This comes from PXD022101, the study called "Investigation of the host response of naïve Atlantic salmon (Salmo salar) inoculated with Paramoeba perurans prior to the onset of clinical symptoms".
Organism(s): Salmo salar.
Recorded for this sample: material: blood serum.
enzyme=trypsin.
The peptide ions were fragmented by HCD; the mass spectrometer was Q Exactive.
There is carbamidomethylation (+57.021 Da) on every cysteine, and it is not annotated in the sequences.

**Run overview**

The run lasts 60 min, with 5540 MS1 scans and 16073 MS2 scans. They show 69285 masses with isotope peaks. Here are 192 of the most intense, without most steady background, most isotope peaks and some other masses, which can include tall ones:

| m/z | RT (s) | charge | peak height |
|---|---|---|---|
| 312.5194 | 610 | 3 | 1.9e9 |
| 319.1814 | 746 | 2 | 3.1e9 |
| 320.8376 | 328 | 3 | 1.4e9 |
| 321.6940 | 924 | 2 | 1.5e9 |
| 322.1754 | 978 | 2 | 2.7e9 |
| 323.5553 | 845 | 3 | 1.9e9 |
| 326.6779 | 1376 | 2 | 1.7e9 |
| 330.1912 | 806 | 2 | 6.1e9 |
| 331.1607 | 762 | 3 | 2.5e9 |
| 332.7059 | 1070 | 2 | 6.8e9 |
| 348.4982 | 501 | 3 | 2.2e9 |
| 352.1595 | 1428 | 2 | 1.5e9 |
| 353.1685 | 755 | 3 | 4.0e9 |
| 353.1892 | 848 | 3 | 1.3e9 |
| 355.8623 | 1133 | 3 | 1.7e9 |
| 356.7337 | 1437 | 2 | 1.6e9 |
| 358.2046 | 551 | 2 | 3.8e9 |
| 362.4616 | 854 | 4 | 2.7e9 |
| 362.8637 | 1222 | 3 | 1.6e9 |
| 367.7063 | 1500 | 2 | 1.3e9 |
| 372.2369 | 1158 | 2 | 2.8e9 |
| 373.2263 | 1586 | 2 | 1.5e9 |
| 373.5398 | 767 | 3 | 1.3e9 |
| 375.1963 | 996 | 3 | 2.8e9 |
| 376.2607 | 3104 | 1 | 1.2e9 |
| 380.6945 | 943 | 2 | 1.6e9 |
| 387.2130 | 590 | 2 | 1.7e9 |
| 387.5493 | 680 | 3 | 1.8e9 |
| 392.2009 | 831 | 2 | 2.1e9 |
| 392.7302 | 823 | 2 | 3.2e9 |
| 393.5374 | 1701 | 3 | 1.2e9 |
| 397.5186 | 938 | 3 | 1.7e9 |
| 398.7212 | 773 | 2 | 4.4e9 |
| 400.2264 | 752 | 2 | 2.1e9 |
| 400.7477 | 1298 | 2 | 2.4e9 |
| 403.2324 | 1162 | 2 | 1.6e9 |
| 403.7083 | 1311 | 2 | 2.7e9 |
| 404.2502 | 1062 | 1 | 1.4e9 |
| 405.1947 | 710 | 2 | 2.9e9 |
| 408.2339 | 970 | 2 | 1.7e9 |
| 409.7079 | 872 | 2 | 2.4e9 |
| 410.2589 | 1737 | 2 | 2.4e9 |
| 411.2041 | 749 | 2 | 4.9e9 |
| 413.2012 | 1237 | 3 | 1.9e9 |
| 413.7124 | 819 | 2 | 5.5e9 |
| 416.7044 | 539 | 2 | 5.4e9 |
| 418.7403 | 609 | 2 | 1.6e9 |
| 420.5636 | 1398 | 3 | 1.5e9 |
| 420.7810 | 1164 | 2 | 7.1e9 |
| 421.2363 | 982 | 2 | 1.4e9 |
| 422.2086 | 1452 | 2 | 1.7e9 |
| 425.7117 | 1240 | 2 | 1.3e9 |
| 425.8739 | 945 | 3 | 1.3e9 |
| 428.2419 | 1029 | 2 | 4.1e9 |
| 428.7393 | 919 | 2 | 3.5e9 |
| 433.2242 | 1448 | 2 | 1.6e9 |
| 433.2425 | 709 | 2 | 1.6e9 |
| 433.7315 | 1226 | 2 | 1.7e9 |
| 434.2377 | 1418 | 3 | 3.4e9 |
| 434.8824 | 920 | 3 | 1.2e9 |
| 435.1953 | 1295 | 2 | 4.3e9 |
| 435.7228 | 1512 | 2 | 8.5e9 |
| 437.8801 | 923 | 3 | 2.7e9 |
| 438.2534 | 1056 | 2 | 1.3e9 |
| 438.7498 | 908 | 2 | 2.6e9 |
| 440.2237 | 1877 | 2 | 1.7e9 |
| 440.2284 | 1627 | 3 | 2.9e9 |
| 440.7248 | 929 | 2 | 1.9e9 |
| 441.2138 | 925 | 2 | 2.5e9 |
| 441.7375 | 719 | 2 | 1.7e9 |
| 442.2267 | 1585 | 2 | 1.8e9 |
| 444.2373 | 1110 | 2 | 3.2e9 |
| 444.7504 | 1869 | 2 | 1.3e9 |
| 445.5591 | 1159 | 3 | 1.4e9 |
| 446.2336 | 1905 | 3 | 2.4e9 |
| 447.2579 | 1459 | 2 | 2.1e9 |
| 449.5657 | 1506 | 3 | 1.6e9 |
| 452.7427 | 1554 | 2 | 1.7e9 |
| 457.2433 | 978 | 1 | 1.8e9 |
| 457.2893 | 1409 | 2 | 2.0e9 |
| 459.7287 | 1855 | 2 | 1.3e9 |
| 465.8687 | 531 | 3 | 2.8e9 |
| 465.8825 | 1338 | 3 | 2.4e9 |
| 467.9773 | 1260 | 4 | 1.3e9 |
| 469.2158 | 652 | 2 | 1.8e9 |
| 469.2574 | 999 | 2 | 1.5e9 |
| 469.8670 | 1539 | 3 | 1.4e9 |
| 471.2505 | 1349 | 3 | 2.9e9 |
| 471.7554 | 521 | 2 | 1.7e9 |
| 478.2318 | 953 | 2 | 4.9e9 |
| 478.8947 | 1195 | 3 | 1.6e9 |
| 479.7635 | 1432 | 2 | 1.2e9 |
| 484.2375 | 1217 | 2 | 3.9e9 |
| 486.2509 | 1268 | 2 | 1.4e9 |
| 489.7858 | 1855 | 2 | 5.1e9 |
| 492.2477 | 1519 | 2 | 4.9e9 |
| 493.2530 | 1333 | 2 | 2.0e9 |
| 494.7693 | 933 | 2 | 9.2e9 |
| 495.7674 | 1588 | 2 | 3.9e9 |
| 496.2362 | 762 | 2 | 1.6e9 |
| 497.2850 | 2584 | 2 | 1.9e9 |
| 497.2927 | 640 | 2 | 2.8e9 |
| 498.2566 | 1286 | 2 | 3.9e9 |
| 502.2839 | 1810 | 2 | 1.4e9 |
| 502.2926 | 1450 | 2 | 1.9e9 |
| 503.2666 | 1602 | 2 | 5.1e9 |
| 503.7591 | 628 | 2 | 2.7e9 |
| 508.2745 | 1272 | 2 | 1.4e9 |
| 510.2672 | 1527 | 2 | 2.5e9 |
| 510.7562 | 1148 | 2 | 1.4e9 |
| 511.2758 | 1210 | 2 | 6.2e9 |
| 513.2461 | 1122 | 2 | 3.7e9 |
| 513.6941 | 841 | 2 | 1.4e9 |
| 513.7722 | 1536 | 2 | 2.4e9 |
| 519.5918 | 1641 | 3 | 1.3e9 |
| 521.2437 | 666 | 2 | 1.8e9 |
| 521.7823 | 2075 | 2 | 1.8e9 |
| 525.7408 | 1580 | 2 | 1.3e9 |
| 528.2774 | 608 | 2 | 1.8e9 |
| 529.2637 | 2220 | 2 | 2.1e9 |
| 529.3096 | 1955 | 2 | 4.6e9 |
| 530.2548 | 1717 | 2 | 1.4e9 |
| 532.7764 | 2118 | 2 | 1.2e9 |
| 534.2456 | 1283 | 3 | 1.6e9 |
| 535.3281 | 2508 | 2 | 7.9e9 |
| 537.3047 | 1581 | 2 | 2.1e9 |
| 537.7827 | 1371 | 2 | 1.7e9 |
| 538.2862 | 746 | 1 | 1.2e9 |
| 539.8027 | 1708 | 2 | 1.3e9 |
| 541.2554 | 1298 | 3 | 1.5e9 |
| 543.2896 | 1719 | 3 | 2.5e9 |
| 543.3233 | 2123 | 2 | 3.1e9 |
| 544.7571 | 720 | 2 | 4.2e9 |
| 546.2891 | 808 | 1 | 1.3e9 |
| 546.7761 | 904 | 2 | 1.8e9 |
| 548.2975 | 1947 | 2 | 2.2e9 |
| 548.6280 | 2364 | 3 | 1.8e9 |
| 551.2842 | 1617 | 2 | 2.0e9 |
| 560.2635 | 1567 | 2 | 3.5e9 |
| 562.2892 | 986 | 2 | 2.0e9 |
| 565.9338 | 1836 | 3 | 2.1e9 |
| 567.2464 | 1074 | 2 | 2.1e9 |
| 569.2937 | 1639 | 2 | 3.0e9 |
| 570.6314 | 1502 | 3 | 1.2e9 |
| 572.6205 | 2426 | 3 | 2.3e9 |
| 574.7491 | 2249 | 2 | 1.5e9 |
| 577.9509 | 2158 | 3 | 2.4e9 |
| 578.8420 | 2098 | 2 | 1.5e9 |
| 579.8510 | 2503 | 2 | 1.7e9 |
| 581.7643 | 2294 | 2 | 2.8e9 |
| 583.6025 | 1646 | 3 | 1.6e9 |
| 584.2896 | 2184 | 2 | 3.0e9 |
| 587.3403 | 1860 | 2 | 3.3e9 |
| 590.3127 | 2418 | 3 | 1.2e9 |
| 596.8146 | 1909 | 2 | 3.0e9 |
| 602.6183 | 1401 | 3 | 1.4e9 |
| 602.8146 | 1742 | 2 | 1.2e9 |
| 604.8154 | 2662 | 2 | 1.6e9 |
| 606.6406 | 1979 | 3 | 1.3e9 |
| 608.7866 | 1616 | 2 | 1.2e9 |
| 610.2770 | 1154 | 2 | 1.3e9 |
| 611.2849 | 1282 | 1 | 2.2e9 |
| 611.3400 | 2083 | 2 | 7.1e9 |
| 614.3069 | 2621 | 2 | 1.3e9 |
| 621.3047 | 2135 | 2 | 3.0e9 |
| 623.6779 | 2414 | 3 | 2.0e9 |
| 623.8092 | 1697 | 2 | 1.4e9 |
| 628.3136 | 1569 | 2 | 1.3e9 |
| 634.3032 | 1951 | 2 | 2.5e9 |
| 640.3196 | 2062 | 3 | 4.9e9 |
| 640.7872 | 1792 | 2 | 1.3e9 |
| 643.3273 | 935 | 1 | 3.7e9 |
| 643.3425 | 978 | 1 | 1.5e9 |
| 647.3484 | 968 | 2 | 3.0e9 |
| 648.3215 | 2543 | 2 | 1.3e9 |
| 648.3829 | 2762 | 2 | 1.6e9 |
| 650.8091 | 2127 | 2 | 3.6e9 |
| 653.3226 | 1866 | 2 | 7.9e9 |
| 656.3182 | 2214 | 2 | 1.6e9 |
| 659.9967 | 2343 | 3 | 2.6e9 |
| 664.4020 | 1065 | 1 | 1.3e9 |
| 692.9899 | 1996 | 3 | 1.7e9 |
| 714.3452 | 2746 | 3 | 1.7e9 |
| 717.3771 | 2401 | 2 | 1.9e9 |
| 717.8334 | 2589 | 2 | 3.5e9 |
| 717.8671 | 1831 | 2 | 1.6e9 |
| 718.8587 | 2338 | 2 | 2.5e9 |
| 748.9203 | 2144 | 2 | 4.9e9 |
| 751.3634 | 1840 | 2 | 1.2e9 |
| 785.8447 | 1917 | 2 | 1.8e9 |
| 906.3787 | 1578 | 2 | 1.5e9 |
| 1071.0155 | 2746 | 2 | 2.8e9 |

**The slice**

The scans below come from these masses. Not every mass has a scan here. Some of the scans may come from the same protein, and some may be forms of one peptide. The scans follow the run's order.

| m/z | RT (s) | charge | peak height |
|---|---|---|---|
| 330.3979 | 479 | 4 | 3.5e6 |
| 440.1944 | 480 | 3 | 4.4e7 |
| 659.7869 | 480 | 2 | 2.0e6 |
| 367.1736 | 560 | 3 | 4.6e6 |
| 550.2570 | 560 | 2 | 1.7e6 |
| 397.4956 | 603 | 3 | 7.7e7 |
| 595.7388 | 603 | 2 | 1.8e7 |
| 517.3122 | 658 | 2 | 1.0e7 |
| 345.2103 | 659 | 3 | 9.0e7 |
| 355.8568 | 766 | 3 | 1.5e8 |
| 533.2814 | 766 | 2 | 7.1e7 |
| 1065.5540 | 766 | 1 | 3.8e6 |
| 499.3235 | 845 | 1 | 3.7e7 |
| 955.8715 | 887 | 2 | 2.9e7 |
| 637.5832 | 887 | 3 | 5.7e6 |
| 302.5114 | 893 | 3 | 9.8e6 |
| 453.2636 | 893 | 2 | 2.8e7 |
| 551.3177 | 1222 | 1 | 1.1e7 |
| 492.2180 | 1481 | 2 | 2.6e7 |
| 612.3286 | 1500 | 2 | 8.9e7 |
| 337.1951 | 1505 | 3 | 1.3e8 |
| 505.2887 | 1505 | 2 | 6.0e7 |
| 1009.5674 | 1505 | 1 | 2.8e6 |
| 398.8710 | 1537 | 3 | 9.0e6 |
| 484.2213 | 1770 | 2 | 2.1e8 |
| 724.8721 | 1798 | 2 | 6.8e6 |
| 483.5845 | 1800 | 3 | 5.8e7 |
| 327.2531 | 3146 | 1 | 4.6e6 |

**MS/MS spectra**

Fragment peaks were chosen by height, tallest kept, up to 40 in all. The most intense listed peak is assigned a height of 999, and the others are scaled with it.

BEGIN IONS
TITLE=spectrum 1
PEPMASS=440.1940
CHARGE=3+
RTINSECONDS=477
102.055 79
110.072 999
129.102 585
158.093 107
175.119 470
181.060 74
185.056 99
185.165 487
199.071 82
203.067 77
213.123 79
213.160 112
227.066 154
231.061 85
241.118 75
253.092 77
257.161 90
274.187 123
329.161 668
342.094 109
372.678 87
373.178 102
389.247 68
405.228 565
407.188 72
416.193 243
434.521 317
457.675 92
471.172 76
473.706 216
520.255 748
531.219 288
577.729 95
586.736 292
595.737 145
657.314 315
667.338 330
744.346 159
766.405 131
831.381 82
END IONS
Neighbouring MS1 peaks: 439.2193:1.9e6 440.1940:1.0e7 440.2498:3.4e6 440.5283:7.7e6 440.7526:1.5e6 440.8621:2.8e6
Assignments:
y_1 175.119
y_2 274.187
y_3 405.228
y_4 520.255
y_5 657.314
y_5(2+) 329.161
y_6 744.346
y_6(2+) 372.678
y_7 831.381
y_7(2+) 416.193
y_8(2+) 473.706
y_9(2+) 531.219
y_10(2+) 595.737
b_8(2+) 457.675
y_1-NH3 158.093
y_2-NH3 257.161
y_7-H2O(2+) 407.188
y_10-H2O(2+) 586.736
b_2-NH3 241.118
b_4-NH3 471.172
precursor-NH3(3+) 434.521
int DS-H2O 185.056
int DS 203.067
int DD 231.061
int HD 253.092
immonium E 102.055
immonium H 110.072
Peptide candidates: {"KEDDSSHDMVR": "99%"}
Protein: EGF-like domain-containing protein (LOC106606371, A0A1S3S0Q1)

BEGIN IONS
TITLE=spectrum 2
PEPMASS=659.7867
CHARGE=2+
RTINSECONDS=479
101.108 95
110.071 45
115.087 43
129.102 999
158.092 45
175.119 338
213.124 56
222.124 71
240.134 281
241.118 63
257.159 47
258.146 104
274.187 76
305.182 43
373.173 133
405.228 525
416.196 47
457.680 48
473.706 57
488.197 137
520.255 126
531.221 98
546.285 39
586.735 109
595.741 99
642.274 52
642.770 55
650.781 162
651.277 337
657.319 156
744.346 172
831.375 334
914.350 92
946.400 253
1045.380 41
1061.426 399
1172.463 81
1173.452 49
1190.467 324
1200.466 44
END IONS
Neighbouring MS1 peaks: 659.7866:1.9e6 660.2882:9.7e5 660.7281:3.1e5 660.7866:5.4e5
The same neutral mass as scan 1, at another charge and at about the same time. Shared peaks include that scan's y_4, y_5, y_6, y_7, y_7(2+), y_8(2+), y_9(2+) and y_10(2+).
Assignments:
y_1 175.119
y_2 274.187
y_3 405.228
y_4 520.255
y_5 657.319
y_6 744.346
y_7 831.375
y_7(2+) 416.196
y_8 946.400
y_8(2+) 473.706
y_9 1061.426
y_9(2+) 531.221
y_10 1190.467
y_10(2+) 595.741
b_2 258.146
b_3 373.173
b_4 488.197
b_8 914.350
b_8(2+) 457.680
b_9 1045.380
y_1-NH3 158.092
y_2-NH3 257.159
y_10-H2O 1172.463
y_10-NH3 1173.452
y_10-H2O(2+) 586.735
b_2-H2O 240.134
b_2-NH3 241.118
a_1 101.108
precursor-H2O(2+) 650.781
precursor-NH3(2+) 651.277
immonium H 110.071
Peptide candidates: {"KEDDSSHDMVR": "99%"}
Protein: EGF-like domain-containing protein (LOC106606371, A0A1S3S0Q1)

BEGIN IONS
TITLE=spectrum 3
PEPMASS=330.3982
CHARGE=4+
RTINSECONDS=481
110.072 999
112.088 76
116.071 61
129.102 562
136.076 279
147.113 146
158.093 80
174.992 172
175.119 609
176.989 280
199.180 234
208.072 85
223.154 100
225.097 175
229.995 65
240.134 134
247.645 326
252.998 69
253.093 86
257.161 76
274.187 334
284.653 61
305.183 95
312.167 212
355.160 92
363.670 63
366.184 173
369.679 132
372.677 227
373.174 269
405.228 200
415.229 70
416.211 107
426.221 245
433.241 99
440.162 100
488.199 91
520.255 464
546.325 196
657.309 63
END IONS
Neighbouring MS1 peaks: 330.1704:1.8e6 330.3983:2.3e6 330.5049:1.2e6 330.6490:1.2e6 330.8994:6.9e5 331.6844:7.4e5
The same neutral mass as scan 1, at another charge and at about the same time. The peaks in common include scan 1's y_1, y_2, y_3, y_4, y_5 and y_6(2+).
Assignments:
y_1 175.119
y_2 274.187
y_3 405.228
y_4 520.255
y_5 657.309
y_6(2+) 372.677
b_3 373.174
b_4 488.199
y_1-NH3 158.093
y_2-NH3 257.161
y_6-H2O(2+) 363.670
b_2-H2O 240.134
b_3-H2O 355.160
int SH 225.097
int HD 253.093
immonium H 110.072
immonium R-NH3 112.088
Peptide candidates: {"KEDDSSHDMVR": "99%"}
Protein: EGF-like domain-containing protein (LOC106606371, A0A1S3S0Q1)

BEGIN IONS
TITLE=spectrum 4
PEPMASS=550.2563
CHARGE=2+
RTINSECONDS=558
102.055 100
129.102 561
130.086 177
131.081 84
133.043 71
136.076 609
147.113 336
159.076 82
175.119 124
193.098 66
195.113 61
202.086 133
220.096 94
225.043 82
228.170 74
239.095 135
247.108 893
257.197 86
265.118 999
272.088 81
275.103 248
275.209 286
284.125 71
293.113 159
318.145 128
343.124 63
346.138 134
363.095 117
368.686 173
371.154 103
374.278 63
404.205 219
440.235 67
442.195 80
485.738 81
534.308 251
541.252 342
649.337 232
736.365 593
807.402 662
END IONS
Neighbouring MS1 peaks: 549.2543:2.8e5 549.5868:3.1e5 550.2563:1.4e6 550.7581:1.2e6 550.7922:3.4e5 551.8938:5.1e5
Assignments:
y_1 147.113
y_2 275.209
y_3 374.278
y_4 534.308
y_5 649.337
y_6 736.365
y_6(2+) 368.686
y_7 807.402
y_7(2+) 404.205
y_8(2+) 485.738
b_2 293.113
y_1-H2O 129.102
y_1-NH3 130.086
y_2-H2O 257.197
b_2-H2O 275.103
b_3-H2O 346.138
a_1 102.055
a_2 265.118
precursor-H2O(2+) 541.252
int AS-CO 131.081
int AS 159.076
int VK 228.170
int SDC 363.095
immonium C(cam) 133.043
immonium Y 136.076
Peptide candidates: {"EYASDCVKK": "99%"}
Protein: EGF-like domain-containing protein (LOC106606371, A0A1S3S0Q1)

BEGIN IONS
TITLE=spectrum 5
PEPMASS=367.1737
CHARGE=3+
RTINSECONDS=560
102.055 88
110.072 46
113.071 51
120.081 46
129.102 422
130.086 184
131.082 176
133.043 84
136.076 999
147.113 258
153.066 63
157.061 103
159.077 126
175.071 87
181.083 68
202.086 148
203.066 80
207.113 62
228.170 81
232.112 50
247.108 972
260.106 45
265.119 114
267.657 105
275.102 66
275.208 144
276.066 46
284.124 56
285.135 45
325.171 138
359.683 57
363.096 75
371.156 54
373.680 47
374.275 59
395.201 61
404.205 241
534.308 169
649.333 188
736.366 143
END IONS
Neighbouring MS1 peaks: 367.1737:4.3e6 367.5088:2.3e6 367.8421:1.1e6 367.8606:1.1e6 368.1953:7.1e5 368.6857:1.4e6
The same neutral mass as scan 4, at another charge and at about the same time. Recurring here: that scan's y_1, y_2, y_3, y_4, y_5, y_6 and y_7(2+).
Assignments:
y_1 147.113
y_2 275.208
y_3 374.275
y_4 534.308
y_4(2+) 267.657
y_5 649.333
y_5(2+) 325.171
y_6 736.366
y_7(2+) 404.205
y_1-H2O 129.102
y_1-NH3 130.086
y_6-H2O(2+) 359.683
y_7-H2O(2+) 395.201
b_2-H2O 275.102
a_1 102.055
a_2 265.119
int AS-CO 131.082
int AS 159.077
int SD-CO 175.071
int SD 203.066
int VK 228.170
int CV-CO 232.112
int CV 260.106
int DC 276.066
int SDC 363.096
immonium C(cam) 133.043
immonium Y 136.076
Peptide candidates: {"EYASDCVKK": "99%"}
Protein: EGF-like domain-containing protein (LOC106606371, A0A1S3S0Q1)

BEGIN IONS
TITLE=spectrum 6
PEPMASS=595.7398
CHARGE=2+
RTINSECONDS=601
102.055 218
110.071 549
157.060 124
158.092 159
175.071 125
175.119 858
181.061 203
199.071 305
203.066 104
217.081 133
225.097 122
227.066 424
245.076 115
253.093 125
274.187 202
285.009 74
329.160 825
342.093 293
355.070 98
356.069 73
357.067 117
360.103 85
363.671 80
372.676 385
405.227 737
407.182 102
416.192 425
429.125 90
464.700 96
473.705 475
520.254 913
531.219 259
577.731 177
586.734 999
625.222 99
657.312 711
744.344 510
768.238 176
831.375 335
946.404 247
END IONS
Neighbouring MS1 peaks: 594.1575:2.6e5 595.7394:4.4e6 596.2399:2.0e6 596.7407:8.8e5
Relative to scan 2, the neutral mass is about 128.09 Da lighter. Shared peaks include that scan's y_4, y_5, y_6, y_7, y_7(2+), y_8, y_8(2+) and y_9(2+). Shifted by that mass: scan 2's b_3 to 245.076 (b_2 here), b_4 to 360.103 (b_3 here).
Assignments:
y_1 175.119
y_2 274.187
y_3 405.227
y_4 520.254
y_5 657.312
y_5(2+) 329.160
y_6 744.344
y_6(2+) 372.676
y_7 831.375
y_7(2+) 416.192
y_8 946.404
y_8(2+) 473.705
y_9(2+) 531.219
b_2 245.076
b_3 360.103
y_1-NH3 158.092
y_6-H2O(2+) 363.671
y_7-H2O(2+) 407.182
y_8-H2O(2+) 464.700
b_2-H2O 227.066
b_3-H2O 342.093
b_4-H2O 429.125
b_7-H2O 768.238
a_1 102.055
a_2 217.081
precursor-H2O(2+) 586.734
int SS-H2O 157.060
int SS 175.071
int DS 203.066
int SH 225.097
int HD 253.093
immonium H 110.071
Peptide candidates: {"EDDSSHDMVR": "99%"}
Protein: EGF-like domain-containing protein (LOC106606371, A0A1S3S0Q1)

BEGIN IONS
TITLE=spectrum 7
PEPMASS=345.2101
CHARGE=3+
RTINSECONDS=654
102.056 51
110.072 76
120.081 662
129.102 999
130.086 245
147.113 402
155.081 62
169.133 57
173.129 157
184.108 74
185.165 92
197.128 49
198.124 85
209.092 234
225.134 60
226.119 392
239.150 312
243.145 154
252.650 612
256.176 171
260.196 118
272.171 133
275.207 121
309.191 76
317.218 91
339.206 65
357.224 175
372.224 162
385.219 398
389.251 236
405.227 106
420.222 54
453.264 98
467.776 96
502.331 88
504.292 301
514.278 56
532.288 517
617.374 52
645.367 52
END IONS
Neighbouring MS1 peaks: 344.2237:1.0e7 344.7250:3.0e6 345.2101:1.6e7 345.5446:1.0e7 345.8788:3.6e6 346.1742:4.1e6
Assignments:
y_1 147.113
y_2 275.207
y_3 389.251
y_4 502.331
y_7(2+) 467.776
b_2 256.176
b_3 385.219
b_4 532.288
b_5 645.367
y_1-H2O 129.102
y_1-NH3 130.086
y_3-NH3 372.224
b_2-NH3 239.150
b_2-NH3(2+) 120.081
b_3-H2O(2+) 184.108
b_4-H2O 514.278
a_3 357.224
a_4 504.292
a_5 617.374
precursor-H2O(3+) 339.206
int NK 243.145
immonium E 102.056
Peptide candidates: {"VREFLNKK": "99%"}
Protein: EGF-like domain-containing protein (LOC106606371, A0A1S3S0Q1)

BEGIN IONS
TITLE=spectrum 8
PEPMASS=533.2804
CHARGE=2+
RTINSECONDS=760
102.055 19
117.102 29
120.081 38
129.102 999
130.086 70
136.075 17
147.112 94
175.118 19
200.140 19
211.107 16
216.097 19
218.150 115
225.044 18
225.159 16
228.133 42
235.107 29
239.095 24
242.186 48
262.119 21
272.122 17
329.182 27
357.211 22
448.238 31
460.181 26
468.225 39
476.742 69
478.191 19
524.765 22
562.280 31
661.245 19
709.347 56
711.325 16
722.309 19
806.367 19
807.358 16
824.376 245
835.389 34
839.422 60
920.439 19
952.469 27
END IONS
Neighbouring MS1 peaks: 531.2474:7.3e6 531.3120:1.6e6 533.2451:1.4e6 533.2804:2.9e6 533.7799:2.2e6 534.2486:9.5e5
Assignments:
y_1 147.112
y_2 218.150
y_4 448.238
y_5 562.280
y_6 709.347
y_7 824.376
y_8 952.469
y_8(2+) 476.742
b_2 242.186
b_3 357.211
y_1-H2O 129.102
y_1-NH3 130.086
y_2-H2O 200.140
y_3-H2O 329.182
y_7-H2O 806.367
y_7-NH3 807.358
y_8-NH3(2+) 468.225
b_2-NH3 225.159
precursor-NH3(2+) 524.765
int DFNT 478.191
immonium E 102.055
immonium F 120.081
Peptide candidates: {"LKDFNTEAK": "99%"}
Protein: EGF-like domain-containing protein (LOC106606371, A0A1S3S0Q1)

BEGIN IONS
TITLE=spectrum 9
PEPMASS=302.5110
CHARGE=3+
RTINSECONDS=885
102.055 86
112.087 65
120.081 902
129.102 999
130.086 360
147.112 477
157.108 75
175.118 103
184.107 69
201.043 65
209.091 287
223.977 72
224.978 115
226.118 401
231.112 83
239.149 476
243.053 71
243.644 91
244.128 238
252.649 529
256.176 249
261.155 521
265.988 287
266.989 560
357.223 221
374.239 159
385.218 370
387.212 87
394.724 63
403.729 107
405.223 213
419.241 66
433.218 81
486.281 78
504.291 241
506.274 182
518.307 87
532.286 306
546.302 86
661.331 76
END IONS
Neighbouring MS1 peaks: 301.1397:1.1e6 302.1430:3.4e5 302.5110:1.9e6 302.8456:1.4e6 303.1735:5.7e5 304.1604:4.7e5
Compared with scan 7, the neutral mass is about 128.10 Da lighter. Shared peaks include scan 7's b_2, b_3, b_4 and y_1. Moved by the same mass, divided by the ion's charge: that scan's y_3 to 261.155 (y_2 here), y_4 to 374.239 (y_3 here), y_7(2+) to 403.729 (y_6(2+) here).
Assignments:
y_1 147.112
y_2 261.155
y_3 374.239
y_6(2+) 403.729
b_2 256.176
b_3 385.218
b_4 532.286
y_1-H2O 129.102
y_1-NH3 130.086
y_2-NH3 244.128
y_6-H2O(2+) 394.724
b_2-NH3 239.149
b_2-NH3(2+) 120.081
b_3-H2O(2+) 184.107
a_3 357.223
a_4 504.291
int REF 433.218
int REFL 546.302
immonium E 102.055
immonium R-NH3 112.087
Peptide candidates: {"VREFLNK": "99%"}
Protein: EGF-like domain-containing protein (LOC106606371, A0A1S3S0Q1)

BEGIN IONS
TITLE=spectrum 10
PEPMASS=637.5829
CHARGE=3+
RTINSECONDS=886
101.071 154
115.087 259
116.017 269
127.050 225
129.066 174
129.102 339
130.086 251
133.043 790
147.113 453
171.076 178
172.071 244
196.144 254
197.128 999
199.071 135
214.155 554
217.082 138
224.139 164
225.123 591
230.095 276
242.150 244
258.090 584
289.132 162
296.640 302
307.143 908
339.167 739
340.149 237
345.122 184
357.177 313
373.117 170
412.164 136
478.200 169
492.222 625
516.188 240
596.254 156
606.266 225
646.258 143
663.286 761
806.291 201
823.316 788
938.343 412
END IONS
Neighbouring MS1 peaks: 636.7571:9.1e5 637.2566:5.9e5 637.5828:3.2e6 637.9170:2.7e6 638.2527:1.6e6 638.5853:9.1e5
Assignments:
y_1 147.113
y_2 307.143
y_4 492.222
y_5 606.266
y_6 663.286
y_7 823.316
y_7(2+) 412.164
y_8 938.343
b_2 242.150
b_3 357.177
y_1-H2O 129.102
y_1-NH3 130.086
y_2-H2O 289.132
y_6-NH3 646.258
y_7-NH3 806.291
b_2-H2O 224.139
b_2-NH3 225.123
b_3-H2O 339.167
b_3-NH3 340.149
b_5-H2O 596.254
a_1 101.071
a_2 214.155
int GN 172.071
int TD-H2O 199.071
int TD 217.082
int PC-CO 230.095
int PC 258.090
int PCS 345.122
int DPC 373.117
int PCSGN 516.188
immonium C(cam) 133.043
Peptide candidates: {"QLDPCSGNTDCGNGQCK": "99%"}
Protein: EGF-like domain-containing protein (LOC106606371, A0A1S3S0Q1)

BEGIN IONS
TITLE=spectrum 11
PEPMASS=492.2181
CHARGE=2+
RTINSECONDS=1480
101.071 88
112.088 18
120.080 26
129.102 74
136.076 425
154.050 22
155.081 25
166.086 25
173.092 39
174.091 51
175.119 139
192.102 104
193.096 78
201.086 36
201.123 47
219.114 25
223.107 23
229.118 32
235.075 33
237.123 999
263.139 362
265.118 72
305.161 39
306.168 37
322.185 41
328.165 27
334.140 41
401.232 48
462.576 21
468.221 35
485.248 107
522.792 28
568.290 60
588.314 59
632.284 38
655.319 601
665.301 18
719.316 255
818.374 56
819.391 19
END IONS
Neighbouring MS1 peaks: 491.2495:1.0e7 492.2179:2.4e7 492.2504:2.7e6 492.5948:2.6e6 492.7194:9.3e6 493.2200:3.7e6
Assignments:
y_1 175.119
y_2 322.185
y_3 485.248
y_4 632.284
y_5 719.316
b_2 265.118
y_2-NH3 305.161
y_3-NH3 468.221
y_4-CH4SO 568.290
y_5-CH4SO 655.319
b_3-H2O 334.140
a_2 237.123
int SM(+15.99) 235.075
immonium R-NH3 112.088
immonium F 120.080
immonium Y 136.076
Peptide candidates: {"TYSM(+15.99)YFR": "99%"}
Protein: EGF-like domain-containing protein (LOC106606371, A0A1S3S0Q1)

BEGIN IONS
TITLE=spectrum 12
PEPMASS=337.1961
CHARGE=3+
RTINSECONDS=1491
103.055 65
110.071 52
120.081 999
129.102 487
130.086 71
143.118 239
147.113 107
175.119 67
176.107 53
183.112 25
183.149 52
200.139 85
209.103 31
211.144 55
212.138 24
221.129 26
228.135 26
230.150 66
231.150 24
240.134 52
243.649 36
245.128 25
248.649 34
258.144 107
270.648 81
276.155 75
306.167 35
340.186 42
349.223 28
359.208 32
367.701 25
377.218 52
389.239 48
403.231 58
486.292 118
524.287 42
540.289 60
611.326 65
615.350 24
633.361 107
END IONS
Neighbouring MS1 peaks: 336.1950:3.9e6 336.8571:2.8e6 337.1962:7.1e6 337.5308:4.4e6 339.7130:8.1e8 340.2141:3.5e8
Assignments:
y_1 147.113
y_2 276.155
y_3 389.239
y_4 486.292
y_4(2+) 243.649
y_5 633.361
b_3 377.218
b_4 524.287
y_1-H2O 129.102
y_1-NH3 130.086
y_2-H2O 258.144
y_5-H2O 615.350
b_3-H2O 359.208
a_2 221.129
a_3 349.223
int PL-CO 183.149
int PL 211.144
int TK-H2O 212.138
int TK 230.150
int FP 245.128
int PLE 340.186
immonium F 120.081
Peptide candidates: {"FTKFPLEK": "99%"}
Protein: EGF-like domain-containing protein (LOC106606371, A0A1S3S0Q1)

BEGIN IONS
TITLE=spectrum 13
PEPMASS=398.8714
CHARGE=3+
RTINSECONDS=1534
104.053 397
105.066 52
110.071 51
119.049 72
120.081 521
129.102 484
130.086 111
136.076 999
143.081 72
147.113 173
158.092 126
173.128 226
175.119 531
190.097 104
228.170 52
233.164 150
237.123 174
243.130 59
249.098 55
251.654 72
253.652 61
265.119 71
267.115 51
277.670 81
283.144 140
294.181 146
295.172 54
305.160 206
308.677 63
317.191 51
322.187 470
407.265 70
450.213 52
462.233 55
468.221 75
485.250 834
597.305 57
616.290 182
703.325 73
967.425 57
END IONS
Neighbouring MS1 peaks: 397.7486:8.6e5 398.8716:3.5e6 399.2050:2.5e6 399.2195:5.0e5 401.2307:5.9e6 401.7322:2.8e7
Against scan 11, the neutral mass is about 211.17 Da heavier. The peaks in common include that scan's y_1, y_2 and y_3.
Assignments:
y_1 175.119
y_2 322.187
y_3 485.250
y_3(2+) 243.130
y_4 616.290
y_5 703.325
y_7 967.425
b_2 228.170
y_1-NH3 158.092
y_2-NH3 305.160
y_3-NH3 468.221
int TY-CO 237.123
int TY 265.119
immonium M 104.053
immonium F 120.081
immonium Y 136.076
Peptide candidates: {"VKTYSMYFR": "98%"}
Protein: EGF-like domain-containing protein (LOC106606371, A0A1S3S0Q1)

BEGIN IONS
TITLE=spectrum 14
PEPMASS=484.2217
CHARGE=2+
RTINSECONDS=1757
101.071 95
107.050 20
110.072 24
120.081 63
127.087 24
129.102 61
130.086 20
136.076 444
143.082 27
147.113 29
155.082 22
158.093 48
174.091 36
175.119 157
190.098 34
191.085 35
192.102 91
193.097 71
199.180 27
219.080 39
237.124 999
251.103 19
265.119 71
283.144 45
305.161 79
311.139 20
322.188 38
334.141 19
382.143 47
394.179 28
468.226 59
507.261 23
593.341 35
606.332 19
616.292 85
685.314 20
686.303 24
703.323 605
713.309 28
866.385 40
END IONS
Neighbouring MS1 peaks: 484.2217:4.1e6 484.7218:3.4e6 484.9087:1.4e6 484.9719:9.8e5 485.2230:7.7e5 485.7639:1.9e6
Against scan 11, the neutral mass is about 15.99 Da lighter. Shared peaks include scan 11's b_2, y_1 and y_2. Shifted by that mass: that scan's y_4 to 616.292, y_5 to 703.323.
Assignments:
y_1 175.119
y_2 322.188
y_4 616.292
y_5 703.323
y_6 866.385
b_2 265.119
y_1-NH3 158.093
y_2-NH3 305.161
y_3-NH3 468.226
y_5-H2O 685.314
y_5-NH3 686.303
b_3-H2O 334.141
a_2 237.124
int SM-CO 191.085
int SM 219.080
int YS 251.103
int YF-CO 283.144
int YF 311.139
int YSM 382.143
immonium F 120.081
immonium Y 136.076
Peptide candidates: {"TYSMYFR": "99%"}
Protein: EGF-like domain-containing protein (LOC106606371, A0A1S3S0Q1)

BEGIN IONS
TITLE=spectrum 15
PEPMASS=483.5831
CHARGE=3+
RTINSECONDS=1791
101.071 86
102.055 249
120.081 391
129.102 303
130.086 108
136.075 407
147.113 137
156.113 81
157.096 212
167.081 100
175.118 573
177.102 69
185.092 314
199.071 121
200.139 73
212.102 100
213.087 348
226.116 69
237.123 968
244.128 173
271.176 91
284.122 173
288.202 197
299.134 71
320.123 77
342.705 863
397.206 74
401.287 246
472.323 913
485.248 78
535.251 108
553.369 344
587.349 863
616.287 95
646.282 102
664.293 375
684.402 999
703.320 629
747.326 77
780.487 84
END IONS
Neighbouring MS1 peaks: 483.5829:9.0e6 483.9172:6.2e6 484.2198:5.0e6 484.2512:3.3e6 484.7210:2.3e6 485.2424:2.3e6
Assignments:
y_1 175.118
y_2 288.202
y_3 401.287
y_4 472.323
y_5 587.349
y_6 684.402
y_6(2+) 342.705
b_2 244.128
b_5 535.251
b_6 664.293
y_2-NH3 271.176
b_2-H2O 226.116
b_3-NH3 284.122
b_6-H2O 646.282
b_7-H2O 747.326
int PD-CO 185.092
int PD 213.087
int DGF 320.123
int PDAL 397.206
immonium E 102.055
immonium F 120.081
Peptide candidates: {"KDGFSETPDALIR": "99%"}
Protein: EGF-like domain-containing protein (LOC106606371, A0A1S3S0Q1)

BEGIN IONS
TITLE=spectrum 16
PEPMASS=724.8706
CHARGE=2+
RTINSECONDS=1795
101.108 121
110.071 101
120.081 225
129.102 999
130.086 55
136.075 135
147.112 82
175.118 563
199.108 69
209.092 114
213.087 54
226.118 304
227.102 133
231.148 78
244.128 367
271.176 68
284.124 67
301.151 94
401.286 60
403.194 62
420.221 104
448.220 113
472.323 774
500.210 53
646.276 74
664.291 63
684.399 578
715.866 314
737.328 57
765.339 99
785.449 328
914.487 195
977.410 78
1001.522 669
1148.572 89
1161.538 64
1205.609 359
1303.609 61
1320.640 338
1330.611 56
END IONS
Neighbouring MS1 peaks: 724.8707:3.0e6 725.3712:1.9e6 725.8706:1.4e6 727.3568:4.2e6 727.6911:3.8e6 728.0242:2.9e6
The same neutral mass as scan 15, at another charge and at about the same time. The peaks in common include scan 15's b_2, b_6, y_1, y_3, y_4 and y_6.
Assignments:
y_1 175.118
y_3 401.286
y_4 472.323
y_6 684.399
y_7 785.449
y_8 914.487
y_9 1001.522
y_11 1205.609
y_12 1320.640
b_2 244.128
b_3 301.151
b_4 448.220
b_6 664.291
b_7 765.339
b_9 977.410
b_11 1161.538
y_2-NH3 271.176
y_12-NH3 1303.609
b_2-H2O 226.118
b_2-NH3 227.102
b_3-NH3 284.124
b_6-H2O 646.276
a_1 101.108
a_4 420.221
precursor-H2O(2+) 715.866
int TP 199.108
int PD 213.087
immonium F 120.081
Peptide candidates: {"KDGFSETPDALIR": "99%"}
Protein: EGF-like domain-containing protein (LOC106606371, A0A1S3S0Q1)

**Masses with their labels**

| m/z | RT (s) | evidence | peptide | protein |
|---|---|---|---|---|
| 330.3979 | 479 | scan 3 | KEDDSSHDMVR | EGF-like domain-containing protein (A0A1S3S0Q1) |
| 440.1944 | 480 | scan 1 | KEDDSSHDMVR | EGF-like domain-containing protein (A0A1S3S0Q1) |
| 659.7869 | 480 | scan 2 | KEDDSSHDMVR | EGF-like domain-containing protein (A0A1S3S0Q1) |
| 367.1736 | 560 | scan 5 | EYASDCVKK | EGF-like domain-containing protein (A0A1S3S0Q1) |
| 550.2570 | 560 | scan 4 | EYASDCVKK | EGF-like domain-containing protein (A0A1S3S0Q1) |
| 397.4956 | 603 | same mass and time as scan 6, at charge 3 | EDDSSHDMVR | EGF-like domain-containing protein (A0A1S3S0Q1) |
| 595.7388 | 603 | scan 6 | EDDSSHDMVR | EGF-like domain-containing protein (A0A1S3S0Q1) |
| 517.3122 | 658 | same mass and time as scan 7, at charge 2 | VREFLNKK | EGF-like domain-containing protein (A0A1S3S0Q1) |
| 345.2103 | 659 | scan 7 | VREFLNKK | EGF-like domain-containing protein (A0A1S3S0Q1) |
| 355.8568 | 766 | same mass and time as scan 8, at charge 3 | LKDFNTEAK | EGF-like domain-containing protein (A0A1S3S0Q1) |
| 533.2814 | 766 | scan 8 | LKDFNTEAK | EGF-like domain-containing protein (A0A1S3S0Q1) |
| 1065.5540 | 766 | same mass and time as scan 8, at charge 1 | LKDFNTEAK | EGF-like domain-containing protein (A0A1S3S0Q1) |
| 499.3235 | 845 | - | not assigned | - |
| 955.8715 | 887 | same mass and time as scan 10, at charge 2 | QLDPCSGNTDCGNGQCK | EGF-like domain-containing protein (A0A1S3S0Q1) |
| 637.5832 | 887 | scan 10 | QLDPCSGNTDCGNGQCK | EGF-like domain-containing protein (A0A1S3S0Q1) |
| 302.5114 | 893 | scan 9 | VREFLNK | EGF-like domain-containing protein (A0A1S3S0Q1) |
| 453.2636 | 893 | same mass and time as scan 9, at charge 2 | VREFLNK | EGF-like domain-containing protein (A0A1S3S0Q1) |
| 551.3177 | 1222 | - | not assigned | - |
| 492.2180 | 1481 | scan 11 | TYSM(+15.99)YFR | EGF-like domain-containing protein (A0A1S3S0Q1) |
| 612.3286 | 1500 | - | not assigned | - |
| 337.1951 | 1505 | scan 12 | FTKFPLEK | EGF-like domain-containing protein (A0A1S3S0Q1) |
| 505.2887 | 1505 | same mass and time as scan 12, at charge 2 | FTKFPLEK | EGF-like domain-containing protein (A0A1S3S0Q1) |
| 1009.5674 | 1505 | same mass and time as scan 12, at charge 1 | FTKFPLEK | EGF-like domain-containing protein (A0A1S3S0Q1) |
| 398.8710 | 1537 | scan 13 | VKTYSMYFR | EGF-like domain-containing protein (A0A1S3S0Q1) |
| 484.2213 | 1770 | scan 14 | TYSMYFR | EGF-like domain-containing protein (A0A1S3S0Q1) |
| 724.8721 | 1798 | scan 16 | KDGFSETPDALIR | EGF-like domain-containing protein (A0A1S3S0Q1) |
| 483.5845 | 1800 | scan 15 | KDGFSETPDALIR | EGF-like domain-containing protein (A0A1S3S0Q1) |
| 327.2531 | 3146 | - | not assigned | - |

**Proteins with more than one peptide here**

- Scans 1, 2, 3, 4, 5, 6, 7, 8, 9, 10, 11, 12, 13, 14, 15 and 16: 11 peptides of EGF-like domain-containing protein (LOC106606371, A0A1S3S0Q1). These scans cover residues 219-227, 243-251, 303-310, 323-341, 362-370, 413-425 and 445-461 of its 512 residues.